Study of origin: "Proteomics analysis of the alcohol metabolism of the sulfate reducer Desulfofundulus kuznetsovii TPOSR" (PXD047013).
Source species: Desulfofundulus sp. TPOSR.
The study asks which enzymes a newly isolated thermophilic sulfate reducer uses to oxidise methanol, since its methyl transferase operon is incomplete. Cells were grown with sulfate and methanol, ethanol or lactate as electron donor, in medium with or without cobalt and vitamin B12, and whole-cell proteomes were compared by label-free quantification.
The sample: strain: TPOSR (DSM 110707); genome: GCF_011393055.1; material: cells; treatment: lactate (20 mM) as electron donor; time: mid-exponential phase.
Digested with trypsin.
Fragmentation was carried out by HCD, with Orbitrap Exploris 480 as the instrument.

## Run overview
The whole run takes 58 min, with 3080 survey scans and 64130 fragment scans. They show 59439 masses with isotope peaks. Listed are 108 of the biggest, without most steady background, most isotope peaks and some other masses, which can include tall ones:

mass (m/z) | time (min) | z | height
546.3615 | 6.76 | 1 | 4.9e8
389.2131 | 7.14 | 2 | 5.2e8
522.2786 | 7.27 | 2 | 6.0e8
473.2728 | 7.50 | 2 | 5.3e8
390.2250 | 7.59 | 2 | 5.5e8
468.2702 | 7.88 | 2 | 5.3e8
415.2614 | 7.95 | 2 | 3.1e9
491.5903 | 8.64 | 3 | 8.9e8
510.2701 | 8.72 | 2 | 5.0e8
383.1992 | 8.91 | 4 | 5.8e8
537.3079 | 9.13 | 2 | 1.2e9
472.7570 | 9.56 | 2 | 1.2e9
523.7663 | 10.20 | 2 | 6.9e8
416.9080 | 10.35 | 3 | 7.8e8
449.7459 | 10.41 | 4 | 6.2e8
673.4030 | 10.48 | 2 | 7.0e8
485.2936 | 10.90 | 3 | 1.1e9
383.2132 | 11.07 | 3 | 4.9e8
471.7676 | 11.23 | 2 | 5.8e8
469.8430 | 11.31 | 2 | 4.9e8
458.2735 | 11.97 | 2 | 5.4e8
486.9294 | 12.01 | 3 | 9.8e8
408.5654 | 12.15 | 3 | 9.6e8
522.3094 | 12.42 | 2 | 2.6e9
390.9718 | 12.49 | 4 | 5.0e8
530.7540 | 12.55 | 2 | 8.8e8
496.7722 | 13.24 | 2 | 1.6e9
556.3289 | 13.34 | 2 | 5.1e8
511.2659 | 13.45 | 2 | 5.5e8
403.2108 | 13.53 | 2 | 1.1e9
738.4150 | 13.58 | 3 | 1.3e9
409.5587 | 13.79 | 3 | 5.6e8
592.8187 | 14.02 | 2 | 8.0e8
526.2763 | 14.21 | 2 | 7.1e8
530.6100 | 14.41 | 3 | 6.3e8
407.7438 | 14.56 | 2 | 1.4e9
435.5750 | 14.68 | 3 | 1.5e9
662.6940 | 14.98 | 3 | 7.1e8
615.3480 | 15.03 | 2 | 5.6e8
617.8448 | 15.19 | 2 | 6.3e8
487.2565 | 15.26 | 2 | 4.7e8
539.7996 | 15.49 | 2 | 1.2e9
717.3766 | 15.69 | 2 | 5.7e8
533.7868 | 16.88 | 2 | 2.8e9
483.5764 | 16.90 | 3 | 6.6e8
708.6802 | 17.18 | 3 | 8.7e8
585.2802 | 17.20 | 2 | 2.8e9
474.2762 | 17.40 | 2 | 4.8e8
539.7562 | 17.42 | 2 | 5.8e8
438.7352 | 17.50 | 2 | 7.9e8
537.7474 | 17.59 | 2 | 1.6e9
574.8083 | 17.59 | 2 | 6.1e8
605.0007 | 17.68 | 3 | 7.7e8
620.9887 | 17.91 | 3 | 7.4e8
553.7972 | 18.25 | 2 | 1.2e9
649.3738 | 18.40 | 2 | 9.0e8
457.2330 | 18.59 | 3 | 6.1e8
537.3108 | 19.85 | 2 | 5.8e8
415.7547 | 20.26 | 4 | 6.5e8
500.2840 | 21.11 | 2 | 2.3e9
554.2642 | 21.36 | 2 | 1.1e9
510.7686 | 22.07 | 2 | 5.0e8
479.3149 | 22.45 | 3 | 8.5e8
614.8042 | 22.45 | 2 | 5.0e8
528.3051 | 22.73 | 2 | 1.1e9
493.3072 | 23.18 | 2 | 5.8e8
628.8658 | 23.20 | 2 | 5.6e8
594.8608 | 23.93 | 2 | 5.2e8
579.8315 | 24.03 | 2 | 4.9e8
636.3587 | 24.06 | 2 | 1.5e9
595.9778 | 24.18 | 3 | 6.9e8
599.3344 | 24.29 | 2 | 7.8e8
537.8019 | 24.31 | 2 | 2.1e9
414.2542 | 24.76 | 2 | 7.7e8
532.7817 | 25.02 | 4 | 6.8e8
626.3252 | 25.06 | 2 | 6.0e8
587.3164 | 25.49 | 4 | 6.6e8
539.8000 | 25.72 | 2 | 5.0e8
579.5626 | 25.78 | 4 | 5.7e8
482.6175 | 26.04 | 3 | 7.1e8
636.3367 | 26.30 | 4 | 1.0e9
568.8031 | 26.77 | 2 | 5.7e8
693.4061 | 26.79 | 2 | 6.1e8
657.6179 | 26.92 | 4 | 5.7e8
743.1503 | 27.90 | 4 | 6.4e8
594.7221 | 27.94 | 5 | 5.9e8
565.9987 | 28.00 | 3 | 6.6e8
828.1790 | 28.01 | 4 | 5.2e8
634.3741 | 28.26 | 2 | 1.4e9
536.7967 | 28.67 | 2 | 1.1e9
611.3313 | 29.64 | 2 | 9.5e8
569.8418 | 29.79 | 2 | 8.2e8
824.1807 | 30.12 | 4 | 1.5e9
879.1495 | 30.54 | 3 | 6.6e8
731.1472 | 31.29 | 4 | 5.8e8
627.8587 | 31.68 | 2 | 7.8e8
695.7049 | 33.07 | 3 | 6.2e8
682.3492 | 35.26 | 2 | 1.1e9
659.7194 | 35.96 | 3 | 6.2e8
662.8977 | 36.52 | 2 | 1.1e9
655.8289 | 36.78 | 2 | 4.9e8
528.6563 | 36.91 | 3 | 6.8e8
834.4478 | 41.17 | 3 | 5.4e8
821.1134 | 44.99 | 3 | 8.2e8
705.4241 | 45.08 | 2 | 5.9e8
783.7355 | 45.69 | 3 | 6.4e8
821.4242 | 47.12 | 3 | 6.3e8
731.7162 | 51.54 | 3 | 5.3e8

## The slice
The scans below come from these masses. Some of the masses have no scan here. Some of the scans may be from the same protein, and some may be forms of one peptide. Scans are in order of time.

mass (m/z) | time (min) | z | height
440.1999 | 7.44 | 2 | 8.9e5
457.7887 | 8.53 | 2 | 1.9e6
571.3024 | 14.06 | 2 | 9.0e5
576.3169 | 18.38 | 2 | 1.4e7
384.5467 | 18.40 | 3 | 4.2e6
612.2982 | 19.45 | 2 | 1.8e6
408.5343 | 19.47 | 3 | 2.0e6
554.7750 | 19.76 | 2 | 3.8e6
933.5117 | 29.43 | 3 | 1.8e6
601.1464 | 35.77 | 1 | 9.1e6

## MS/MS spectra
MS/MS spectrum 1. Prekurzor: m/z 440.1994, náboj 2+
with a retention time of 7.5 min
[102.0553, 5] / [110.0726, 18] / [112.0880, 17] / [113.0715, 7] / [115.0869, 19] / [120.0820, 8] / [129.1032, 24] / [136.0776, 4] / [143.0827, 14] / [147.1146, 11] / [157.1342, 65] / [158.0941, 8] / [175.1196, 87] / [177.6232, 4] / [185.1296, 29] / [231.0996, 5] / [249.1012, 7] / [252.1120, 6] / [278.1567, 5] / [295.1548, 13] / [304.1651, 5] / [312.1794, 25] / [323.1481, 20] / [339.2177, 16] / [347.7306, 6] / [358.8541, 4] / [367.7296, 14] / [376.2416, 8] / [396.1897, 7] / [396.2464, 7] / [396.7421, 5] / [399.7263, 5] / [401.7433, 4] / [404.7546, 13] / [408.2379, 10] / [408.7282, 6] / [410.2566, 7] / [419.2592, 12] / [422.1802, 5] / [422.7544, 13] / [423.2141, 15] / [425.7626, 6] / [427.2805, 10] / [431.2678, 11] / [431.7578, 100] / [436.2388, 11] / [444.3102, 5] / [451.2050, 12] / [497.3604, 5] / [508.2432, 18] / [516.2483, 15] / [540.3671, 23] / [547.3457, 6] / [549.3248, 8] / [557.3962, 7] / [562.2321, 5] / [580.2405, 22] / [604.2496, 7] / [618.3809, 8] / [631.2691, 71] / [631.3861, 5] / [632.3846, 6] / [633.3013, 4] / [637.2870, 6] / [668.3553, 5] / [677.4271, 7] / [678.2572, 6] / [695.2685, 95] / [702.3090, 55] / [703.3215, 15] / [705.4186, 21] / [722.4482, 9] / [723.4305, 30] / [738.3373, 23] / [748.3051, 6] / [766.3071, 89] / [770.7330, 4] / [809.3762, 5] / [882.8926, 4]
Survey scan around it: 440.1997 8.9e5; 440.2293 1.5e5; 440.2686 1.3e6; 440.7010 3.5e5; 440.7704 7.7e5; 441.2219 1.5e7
Fragment assignments: imm(E) (102.0553), imm(R-NH3) (112.0880), a2 (157.1342), y1-NH3 (158.0941), y1 (175.1196), b2 (185.1296), y2 (304.1651), y4-H2O (562.2321), y4 (580.2405), y5-CH4SO (631.2691), y5 (695.2685), y6-CH4SO (702.3090), y6-H2O (748.3051), y6 (766.3071)
Hits:
1. LADEM(+15.99)ER: 99%
Source protein: DUF2148 domain-containing protein (GFC01_03005, A0A6N7IMN8, Desulfofundulus thermobenzoicus)

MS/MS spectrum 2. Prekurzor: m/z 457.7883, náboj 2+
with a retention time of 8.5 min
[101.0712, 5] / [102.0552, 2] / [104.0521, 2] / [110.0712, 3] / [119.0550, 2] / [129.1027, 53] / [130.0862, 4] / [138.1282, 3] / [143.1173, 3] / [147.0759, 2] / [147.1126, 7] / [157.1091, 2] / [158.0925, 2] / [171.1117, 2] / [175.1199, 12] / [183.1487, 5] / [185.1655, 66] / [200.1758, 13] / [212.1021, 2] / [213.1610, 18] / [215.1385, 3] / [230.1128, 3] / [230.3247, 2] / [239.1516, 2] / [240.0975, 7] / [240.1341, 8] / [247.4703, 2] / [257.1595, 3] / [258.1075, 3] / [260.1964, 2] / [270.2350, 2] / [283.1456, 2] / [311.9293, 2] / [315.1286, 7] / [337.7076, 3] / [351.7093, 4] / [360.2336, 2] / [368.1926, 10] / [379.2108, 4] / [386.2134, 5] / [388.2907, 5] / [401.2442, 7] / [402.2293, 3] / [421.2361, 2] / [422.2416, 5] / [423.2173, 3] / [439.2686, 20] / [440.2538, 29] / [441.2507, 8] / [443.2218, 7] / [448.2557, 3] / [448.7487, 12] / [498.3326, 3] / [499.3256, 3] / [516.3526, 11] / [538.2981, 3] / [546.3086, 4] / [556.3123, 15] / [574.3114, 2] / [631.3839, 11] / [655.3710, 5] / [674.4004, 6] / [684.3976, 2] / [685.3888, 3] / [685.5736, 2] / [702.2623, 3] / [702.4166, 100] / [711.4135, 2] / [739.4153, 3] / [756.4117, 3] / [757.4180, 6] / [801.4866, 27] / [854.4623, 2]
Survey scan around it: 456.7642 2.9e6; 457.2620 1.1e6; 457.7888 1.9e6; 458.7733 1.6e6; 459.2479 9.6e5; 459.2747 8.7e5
Fragment assignments: imm(Q) (101.0712), y1-H2O (129.1027), y1-NH3 (130.0862), internal VA-CO (143.1173), y1 (147.1126), internal VA (171.1117), a2 (185.1655), b2 (213.1610), internal QK (257.1595), y2 (260.1964), internal ADQ (315.1286), y6^2 (351.7093), y3 (388.2907), y7^2 (401.2442), internal ADQK (443.2218), y4-NH3 (499.3256), y4 (516.3526), y5 (631.3839), b6 (655.3710), y6-H2O (684.3976), y6-NH3 (685.3888), y6 (702.4166), y7 (801.4866)
Hits:
1. IVADQKIK: 99%
Source protein: Coenzyme A biosynthesis bifunctional protein CoaBC (coaBC, A0A1M6BQP6, Desulfofundulus thermosubterraneus)

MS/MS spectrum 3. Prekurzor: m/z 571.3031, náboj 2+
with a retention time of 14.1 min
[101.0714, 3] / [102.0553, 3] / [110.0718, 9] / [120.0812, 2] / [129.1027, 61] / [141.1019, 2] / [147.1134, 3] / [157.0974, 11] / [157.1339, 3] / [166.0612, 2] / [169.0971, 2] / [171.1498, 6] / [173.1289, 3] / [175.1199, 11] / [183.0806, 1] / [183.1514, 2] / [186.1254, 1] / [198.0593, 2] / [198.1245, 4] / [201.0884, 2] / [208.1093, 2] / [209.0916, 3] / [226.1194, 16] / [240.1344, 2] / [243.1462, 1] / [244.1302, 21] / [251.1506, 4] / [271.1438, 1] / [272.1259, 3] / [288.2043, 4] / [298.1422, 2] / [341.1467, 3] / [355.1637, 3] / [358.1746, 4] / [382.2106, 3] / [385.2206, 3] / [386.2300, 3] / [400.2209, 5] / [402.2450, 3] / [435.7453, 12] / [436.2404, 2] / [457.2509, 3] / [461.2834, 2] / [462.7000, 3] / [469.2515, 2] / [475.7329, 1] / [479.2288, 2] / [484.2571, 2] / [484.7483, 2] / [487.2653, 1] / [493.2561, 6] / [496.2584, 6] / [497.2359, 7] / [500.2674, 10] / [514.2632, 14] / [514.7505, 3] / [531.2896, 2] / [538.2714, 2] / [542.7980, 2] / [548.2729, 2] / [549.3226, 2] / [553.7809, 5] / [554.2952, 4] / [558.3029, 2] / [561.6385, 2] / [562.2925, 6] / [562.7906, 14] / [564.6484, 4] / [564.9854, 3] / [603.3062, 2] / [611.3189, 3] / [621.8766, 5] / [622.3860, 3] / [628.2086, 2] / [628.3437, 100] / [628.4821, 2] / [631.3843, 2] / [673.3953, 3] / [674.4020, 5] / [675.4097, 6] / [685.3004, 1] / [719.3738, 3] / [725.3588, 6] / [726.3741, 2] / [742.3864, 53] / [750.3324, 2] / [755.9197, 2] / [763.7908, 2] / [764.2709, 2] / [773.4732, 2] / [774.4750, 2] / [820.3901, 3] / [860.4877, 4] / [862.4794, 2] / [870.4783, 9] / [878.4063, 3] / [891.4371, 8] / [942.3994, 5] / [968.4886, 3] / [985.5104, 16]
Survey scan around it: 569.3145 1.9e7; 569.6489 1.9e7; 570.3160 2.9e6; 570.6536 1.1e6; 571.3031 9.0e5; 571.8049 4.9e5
Fragment assignments: imm(E) (102.0553), a2 (129.1027), b2 (157.0974), y1 (175.1199), internal KN (243.1462), a3 (244.1302), b3 (272.1259), y2 (288.2043), internal NPE (341.1467), internal DKN (358.1746), b4-H2O (382.2106), y3-NH3 (385.2206), b4 (400.2209), y3 (402.2450), y7^2 (435.7453), b9-NH3^2 (475.7329), y8-H2O^2 (484.2571), y8-NH3^2 (484.7483), y8^2 (493.2561), b5-H2O (496.2584), b5-NH3 (497.2359), b5 (514.2632), y4 (531.2896), y9^2 (542.7980), parent-H2O^2 (562.2925), parent-NH3^2 (562.7906), b6 (611.3189), y5 (628.3437), y6-NH3 (725.3588), y6 (742.3864), y7 (870.4783), y8-NH3 (968.4886), y8 (985.5104)
Hits:
1. GVDKNPENLR: 99%
Source protein: Prephenate dehydrogenase (SAMN02745219_02017, A0A1M6HH76, Desulfofundulus thermosubterraneus)

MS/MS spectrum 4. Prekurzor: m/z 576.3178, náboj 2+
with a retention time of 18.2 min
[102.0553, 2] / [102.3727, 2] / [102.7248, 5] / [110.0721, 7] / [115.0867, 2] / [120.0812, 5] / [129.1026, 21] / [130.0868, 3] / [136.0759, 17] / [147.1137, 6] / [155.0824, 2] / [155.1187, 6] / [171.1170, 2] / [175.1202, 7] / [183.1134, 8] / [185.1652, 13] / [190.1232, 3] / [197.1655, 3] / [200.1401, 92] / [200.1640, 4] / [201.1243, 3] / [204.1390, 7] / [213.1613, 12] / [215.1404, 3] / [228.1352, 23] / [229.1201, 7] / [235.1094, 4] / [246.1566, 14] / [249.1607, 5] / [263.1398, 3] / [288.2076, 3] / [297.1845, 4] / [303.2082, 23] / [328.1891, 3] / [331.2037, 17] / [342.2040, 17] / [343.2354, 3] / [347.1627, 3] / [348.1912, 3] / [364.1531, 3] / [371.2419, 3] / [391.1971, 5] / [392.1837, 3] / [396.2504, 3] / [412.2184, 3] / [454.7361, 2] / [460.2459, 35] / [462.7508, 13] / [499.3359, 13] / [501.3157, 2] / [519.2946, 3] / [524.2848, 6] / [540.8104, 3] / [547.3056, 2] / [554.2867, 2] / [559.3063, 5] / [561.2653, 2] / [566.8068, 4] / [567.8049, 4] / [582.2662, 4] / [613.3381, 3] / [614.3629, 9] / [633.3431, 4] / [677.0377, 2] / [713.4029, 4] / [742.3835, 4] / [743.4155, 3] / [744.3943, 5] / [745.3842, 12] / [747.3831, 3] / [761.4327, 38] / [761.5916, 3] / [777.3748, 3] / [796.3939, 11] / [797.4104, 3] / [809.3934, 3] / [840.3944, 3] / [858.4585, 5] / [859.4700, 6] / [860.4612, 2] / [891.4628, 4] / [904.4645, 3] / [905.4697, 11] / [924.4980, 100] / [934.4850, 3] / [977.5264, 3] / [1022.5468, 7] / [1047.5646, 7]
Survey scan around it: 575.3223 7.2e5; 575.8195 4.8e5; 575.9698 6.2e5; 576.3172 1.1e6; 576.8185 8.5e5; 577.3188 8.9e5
Fragment assignments: imm(F) (120.0812), y1-H2O (129.1026), y1-NH3 (130.0868), imm(Y) (136.0759), y1 (147.1137), a2 (200.1401), b2 (228.1352), y3 (343.2354), b3 (391.1971), y7^2 (462.7508), y4 (499.3359), y8^2 (519.2946), parent-NH3^2 (567.8049), internal YFDR (582.2662), y5 (614.3629), y6-H2O (743.4155), y6 (761.4327), b6 (809.3934), y7 (924.4980)
Hits:
1. NIYFDRPVK: 99%
Source protein: DUF2148 domain-containing protein (GFC01_03005, A0A6N7IMN8, Desulfofundulus thermobenzoicus)

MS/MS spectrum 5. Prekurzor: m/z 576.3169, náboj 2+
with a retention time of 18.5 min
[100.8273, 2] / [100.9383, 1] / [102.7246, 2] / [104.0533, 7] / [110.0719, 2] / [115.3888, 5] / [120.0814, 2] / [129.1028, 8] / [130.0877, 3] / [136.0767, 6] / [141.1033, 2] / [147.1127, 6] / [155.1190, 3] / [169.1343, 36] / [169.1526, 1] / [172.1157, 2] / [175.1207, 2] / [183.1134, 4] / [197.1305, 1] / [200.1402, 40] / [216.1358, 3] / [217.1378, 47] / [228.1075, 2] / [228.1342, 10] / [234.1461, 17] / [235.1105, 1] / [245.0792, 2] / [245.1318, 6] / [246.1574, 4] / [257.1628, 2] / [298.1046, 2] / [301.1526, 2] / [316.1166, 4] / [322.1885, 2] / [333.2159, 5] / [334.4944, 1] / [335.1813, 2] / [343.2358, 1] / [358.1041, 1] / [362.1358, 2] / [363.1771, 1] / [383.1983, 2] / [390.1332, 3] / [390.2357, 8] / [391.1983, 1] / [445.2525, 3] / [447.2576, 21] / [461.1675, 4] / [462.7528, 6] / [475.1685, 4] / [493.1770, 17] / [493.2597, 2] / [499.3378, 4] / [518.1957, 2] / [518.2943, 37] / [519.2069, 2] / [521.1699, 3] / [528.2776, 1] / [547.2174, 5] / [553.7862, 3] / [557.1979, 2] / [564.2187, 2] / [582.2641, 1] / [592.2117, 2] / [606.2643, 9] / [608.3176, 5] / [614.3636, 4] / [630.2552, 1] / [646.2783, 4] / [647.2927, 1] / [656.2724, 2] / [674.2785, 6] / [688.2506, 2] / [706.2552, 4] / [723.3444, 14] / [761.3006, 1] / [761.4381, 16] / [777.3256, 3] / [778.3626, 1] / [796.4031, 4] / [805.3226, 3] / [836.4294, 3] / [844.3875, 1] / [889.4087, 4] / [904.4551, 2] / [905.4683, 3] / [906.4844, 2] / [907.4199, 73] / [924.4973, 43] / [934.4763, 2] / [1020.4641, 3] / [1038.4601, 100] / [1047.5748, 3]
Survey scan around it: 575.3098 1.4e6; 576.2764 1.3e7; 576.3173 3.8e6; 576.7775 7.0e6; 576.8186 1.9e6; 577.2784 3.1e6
Same precursor as scan 4 and at about the same time. Shared peaks include scan 4's b3, y1, y3, y4, y5, y6, y7 and y7^2.
Fragment assignments: imm(F) (120.0814), y1-H2O (129.1028), y1-NH3 (130.0877), imm(Y) (136.0767), y1 (147.1127), a2 (200.1402), b2 (228.1342), y3 (343.2358), b3 (391.1983), y7^2 (462.7528), y4 (499.3378), y5 (614.3636), y6 (761.4381), y7-H2O (906.4844), y7 (924.4973)
Hits:
1. NIYFDRPVK: 99%
Source protein: DUF2148 domain-containing protein (GFC01_03005, A0A6N7IMN8, Desulfofundulus thermobenzoicus)
Probably mixed in: EDAIDYAQAR (2+, m/z 576.27): y1 (175.1207), b2 (245.0792), y2 (246.1574), b3 (316.1166), y4 (445.2525), y5 (608.3176), y6 (723.3444), y7 (836.4294)

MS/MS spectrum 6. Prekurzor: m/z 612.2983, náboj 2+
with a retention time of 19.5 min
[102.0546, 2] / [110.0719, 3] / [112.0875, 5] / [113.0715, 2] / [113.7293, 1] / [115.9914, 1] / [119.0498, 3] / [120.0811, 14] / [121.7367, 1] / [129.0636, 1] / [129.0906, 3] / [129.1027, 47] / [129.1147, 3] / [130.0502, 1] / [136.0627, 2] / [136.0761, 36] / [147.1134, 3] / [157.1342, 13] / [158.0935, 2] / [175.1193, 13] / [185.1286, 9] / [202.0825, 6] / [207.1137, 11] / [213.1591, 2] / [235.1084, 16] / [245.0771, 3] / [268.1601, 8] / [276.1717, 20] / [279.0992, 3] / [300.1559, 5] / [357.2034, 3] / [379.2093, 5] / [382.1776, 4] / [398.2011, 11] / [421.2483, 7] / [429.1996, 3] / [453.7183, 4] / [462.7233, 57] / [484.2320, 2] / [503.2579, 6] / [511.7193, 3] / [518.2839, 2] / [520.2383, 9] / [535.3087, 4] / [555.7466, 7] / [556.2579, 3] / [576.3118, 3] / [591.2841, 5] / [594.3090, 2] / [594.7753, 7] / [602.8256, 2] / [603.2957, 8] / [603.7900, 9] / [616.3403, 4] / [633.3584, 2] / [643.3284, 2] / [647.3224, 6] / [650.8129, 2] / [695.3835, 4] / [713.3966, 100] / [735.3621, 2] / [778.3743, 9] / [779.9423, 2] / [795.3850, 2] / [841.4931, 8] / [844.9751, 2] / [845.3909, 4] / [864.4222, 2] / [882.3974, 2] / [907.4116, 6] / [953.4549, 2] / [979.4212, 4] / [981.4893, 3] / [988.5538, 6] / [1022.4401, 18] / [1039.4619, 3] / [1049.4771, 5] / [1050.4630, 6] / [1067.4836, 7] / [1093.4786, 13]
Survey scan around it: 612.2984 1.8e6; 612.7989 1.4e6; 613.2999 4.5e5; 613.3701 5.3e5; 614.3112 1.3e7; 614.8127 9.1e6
Compared with scan 1, this peptide measures about 344.20 Da heavier. The peaks in common include that scan's b2 and y1. Moved by the same mass: scan 1's y5 to 1039.4619 (y8 here).
Fragment assignments: imm(E) (102.0546), imm(R-NH3) (112.0875), imm(F) (120.0811), imm(R) (129.1147), a2 (157.1342), y1-NH3 (158.0935), y1 (175.1193), b2 (185.1286), b3 (300.1559), y3 (379.2093), y6^2 (398.2011), b4 (429.1996), y7-H2O^2 (453.7183), y7^2 (462.7233), y8-NH3^2 (511.7193), y4-NH3 (518.2839), y8^2 (520.2383), y4 (535.3087), y9^2 (555.7466), parent-H2O^2 (603.2957), parent-NH3^2 (603.7900), y5-NH3 (647.3224), y6-NH3 (778.3743), y6 (795.3850), b7 (845.3909), y7-NH3 (907.4116), y8-NH3 (1022.4401), y8 (1039.4619), b9 (1049.4771), y9-NH3 (1093.4786)
Hits:
1. LADEMERFGR: 99%
Source protein: DUF2148 domain-containing protein (GFC01_03005, A0A6N7IMN8, Desulfofundulus thermobenzoicus)

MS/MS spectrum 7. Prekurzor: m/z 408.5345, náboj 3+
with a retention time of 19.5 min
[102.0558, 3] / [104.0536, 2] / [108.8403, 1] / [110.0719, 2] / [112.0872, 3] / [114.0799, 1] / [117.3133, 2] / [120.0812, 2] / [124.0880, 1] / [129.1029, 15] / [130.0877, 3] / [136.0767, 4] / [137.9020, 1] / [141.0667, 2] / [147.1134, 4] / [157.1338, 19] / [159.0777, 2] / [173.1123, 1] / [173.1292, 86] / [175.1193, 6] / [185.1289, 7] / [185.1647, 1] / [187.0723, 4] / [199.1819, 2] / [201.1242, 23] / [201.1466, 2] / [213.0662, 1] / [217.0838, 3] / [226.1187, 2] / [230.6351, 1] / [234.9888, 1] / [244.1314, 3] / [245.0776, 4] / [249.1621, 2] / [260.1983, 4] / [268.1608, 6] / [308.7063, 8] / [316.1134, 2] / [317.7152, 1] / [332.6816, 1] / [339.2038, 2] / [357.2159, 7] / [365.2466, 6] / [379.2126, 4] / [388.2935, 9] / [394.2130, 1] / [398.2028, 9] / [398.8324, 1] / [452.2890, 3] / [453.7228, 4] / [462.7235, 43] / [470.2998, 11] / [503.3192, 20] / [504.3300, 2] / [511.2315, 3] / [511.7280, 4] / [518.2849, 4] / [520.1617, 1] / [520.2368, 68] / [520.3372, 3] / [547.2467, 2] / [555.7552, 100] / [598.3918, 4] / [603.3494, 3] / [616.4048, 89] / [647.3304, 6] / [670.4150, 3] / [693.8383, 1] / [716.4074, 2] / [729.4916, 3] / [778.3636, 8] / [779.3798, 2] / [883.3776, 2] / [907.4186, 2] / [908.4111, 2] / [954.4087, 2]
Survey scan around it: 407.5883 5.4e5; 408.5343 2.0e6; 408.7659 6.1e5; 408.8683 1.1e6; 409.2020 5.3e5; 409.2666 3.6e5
The same neutral mass as scan 6, at another charge and at about the same time. Shared peaks include scan 6's b2, y1, y3, y6^2, y7^2, y8^2 and y9^2.
Fragment assignments: imm(E) (102.0558), imm(M) (104.0536), imm(R-NH3) (112.0872), imm(F) (120.0812), a2 (157.1338), internal AD-CO (159.0777), y1 (175.1193), b2 (185.1289), internal AD (187.0723), internal DE-CO (217.0838), internal DE (245.0776), y4^2 (268.1608), internal ADE (316.1134), y5^2 (332.6816), y3 (379.2126), y6^2 (398.2028), y7-H2O^2 (453.7228), y7^2 (462.7235), y8-H2O^2 (511.2315), y8-NH3^2 (511.7280), y4-NH3 (518.2849), y8^2 (520.2368), y9-NH3^2 (547.2467), y9^2 (555.7552), y5-NH3 (647.3304), y6-NH3 (778.3636), y7-NH3 (907.4186)
Hits:
1. LADEMERFGR: 99%
Source protein: DUF2148 domain-containing protein (GFC01_03005, A0A6N7IMN8, Desulfofundulus thermobenzoicus)

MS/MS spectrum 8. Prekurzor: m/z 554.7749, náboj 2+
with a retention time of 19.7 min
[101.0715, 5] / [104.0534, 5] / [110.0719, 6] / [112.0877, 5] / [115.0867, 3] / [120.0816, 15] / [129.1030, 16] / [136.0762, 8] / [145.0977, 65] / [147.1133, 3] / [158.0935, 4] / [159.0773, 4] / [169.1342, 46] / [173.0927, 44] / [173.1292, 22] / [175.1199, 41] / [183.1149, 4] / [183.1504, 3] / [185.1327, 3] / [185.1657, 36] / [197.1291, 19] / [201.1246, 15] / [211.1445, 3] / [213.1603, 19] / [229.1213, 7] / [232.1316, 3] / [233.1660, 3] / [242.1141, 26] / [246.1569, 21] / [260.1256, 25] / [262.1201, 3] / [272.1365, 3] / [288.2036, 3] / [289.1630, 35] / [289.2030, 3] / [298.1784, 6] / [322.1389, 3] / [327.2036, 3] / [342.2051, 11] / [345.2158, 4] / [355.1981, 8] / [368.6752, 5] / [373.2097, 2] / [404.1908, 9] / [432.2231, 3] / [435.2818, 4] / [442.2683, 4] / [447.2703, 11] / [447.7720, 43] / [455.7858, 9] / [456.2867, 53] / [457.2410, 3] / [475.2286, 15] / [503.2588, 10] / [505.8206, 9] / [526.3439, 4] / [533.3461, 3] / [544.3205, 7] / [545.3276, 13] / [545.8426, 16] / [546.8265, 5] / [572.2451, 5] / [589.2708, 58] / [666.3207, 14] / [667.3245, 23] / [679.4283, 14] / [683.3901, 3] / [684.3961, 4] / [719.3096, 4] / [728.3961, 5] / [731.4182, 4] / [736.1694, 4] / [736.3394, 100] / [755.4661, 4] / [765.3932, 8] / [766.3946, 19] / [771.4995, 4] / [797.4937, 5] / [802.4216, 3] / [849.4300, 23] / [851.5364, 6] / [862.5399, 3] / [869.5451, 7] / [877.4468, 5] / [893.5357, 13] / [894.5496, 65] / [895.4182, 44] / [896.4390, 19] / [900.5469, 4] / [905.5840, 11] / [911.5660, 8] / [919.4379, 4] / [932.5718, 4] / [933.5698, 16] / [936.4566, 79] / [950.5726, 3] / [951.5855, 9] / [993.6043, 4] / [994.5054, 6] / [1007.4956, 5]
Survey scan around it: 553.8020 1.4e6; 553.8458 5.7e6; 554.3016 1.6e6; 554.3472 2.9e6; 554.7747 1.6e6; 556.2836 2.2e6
Fragment assignments: imm(R-NH3) (112.0877), imm(F) (120.0816), a2 (145.0977), y1-NH3 (158.0935), internal AS (159.0773), b2 (173.0927), internal SL-CO (173.1292), y1 (175.1199), internal SL-H2O (183.1149), internal SL (201.1246), a3 (232.1316), b3-H2O (242.1141), b3 (260.1256), internal FN (262.1201), y2-NH3 (272.1365), y2 (289.1630), a4 (345.2158), b4-H2O (355.1981), y6^2 (368.6752), b4 (373.2097), y3 (404.1908), y4 (475.2286), y5-NH3 (572.2451), y5 (589.2708), y6-NH3 (719.3096), y6 (736.3394), y7 (849.4300), y8-NH3 (919.4379), y8 (936.4566), y9 (1007.4956)
Hits:
1. TASLFNADNR: 99%
Source protein: DUF2148 domain-containing protein (GFC01_03005, A0A6N7IMN8, Desulfofundulus thermobenzoicus)

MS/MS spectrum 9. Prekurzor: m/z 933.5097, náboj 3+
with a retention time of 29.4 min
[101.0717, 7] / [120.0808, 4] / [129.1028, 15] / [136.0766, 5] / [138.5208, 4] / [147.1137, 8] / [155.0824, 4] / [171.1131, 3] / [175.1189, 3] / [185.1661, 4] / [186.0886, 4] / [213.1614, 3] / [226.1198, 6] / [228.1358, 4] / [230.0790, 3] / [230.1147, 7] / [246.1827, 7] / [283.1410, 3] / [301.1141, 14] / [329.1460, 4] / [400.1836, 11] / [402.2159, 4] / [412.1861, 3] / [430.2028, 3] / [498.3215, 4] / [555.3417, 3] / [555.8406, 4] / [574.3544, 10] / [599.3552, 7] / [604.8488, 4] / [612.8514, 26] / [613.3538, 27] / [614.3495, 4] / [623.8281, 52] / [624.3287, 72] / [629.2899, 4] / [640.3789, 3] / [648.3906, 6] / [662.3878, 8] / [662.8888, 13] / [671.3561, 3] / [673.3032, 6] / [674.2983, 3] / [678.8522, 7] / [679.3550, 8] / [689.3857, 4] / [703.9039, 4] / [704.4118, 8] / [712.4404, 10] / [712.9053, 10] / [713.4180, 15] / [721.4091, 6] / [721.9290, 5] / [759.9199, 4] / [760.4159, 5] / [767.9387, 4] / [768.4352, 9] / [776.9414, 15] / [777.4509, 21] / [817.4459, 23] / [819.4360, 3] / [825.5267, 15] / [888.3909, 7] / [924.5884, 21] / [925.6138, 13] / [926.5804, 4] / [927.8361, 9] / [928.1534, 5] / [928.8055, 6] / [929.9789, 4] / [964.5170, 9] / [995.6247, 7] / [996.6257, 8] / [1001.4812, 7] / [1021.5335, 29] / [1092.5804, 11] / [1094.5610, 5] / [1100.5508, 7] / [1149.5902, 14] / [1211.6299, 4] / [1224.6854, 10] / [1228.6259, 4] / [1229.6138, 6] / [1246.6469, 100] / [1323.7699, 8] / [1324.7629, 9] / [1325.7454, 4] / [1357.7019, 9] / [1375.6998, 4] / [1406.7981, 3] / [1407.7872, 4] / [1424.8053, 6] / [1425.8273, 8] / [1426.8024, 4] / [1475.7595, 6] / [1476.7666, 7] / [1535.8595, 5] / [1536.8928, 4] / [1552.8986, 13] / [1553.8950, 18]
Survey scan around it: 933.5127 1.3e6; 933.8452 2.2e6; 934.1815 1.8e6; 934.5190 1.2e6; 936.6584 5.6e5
Fragment assignments: imm(Q) (101.0717), imm(F) (120.0808), b2^2 (129.1028), y1 (147.1137), internal PG (155.0824), internal VA (171.1131), internal LV-CO (185.1661), internal AN (186.0886), internal LV (213.1614), internal QP (226.1198), internal NL (228.1358), internal ND (230.0790), internal TQ (230.1147), y2 (246.1827), internal QPG (283.1410), internal AND (301.1141), internal NDV (329.1460), internal VAND (400.1836), b9^2 (498.3215), b10^2 (555.3417), b10^2+i (555.8406), y5 (574.3544), b5 (599.3552), b11^2 (612.8514), b11^2+i (613.3538), y13^2 (623.8281), y13^2+i (624.3287), b12^2 (662.3878), y14-H2O^2 (678.8522), y14-H2O^2+i (679.3550), y6 (689.3857), b13-H2O^2 (703.9039), b6 (712.4404), b13^2 (712.9053), y7 (760.4159), b14-H2O^2 (767.9387), b14-NH3^2 (768.4352), b14^2 (776.9414), y8 (817.4459), b7 (825.5267), b8 (924.5884), parent-NH3^3 (927.8361), y9 (964.5170), b9 (995.6247), b9+i (996.6257), y10 (1021.5335), y11 (1092.5804), y12 (1149.5902), b24-H2O^2 (1211.6299), b11 (1224.6854), y13-H2O (1228.6259), y13-NH3 (1229.6138), y13 (1246.6469), b12 (1323.7699), b12+i (1324.7629), b13-H2O (1406.7981), b13-NH3 (1407.7872), b13 (1424.8053), y15 (1475.7595), y15+i (1476.7666), b14-NH3 (1535.8595), b14 (1552.8986), b14+i (1553.8950)
Hits:
1. KKNLDLLVANDVTQPGAGFGADTNIVK: 99%
Source protein: Coenzyme A biosynthesis bifunctional protein CoaBC (coaBC, A0A1M6BQP6, Desulfofundulus thermosubterraneus)

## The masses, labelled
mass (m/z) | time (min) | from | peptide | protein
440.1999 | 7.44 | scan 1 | LADEM(+15.99)ER | DUF2148 domain-containing protein (A0A6N7IMN8)
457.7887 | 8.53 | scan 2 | IVADQKIK | coaBC
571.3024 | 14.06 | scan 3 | GVDKNPENLR | Prephenate dehydrogenase (A0A1M6HH76)
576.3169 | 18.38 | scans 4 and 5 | NIYFDRPVK | DUF2148 domain-containing protein (A0A6N7IMN8)
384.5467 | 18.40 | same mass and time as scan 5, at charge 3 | NIYFDRPVK | DUF2148 domain-containing protein (A0A6N7IMN8)
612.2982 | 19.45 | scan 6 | LADEMERFGR | DUF2148 domain-containing protein (A0A6N7IMN8)
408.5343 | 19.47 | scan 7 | LADEMERFGR | DUF2148 domain-containing protein (A0A6N7IMN8)
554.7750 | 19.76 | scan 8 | TASLFNADNR | DUF2148 domain-containing protein (A0A6N7IMN8)
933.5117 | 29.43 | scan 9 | KKNLDLLVANDVTQPGAGFGADTNIVK | coaBC
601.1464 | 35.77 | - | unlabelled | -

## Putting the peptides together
- Scans 1, 4, 5, 6, 7 and 8: 4 peptides of DUF2148 domain-containing protein (GFC01_03005, A0A6N7IMN8, Desulfofundulus thermobenzoicus). These scans cover residues 43-52, 128-137 and 168-176 of its 180 residues.
- Scans 2 and 9: 2 peptides of Coenzyme A biosynthesis bifunctional protein CoaBC (coaBC, A0A1M6BQP6, Desulfofundulus thermosubterraneus). These scans cover residues 283-290 and 340-366 of its 402 residues.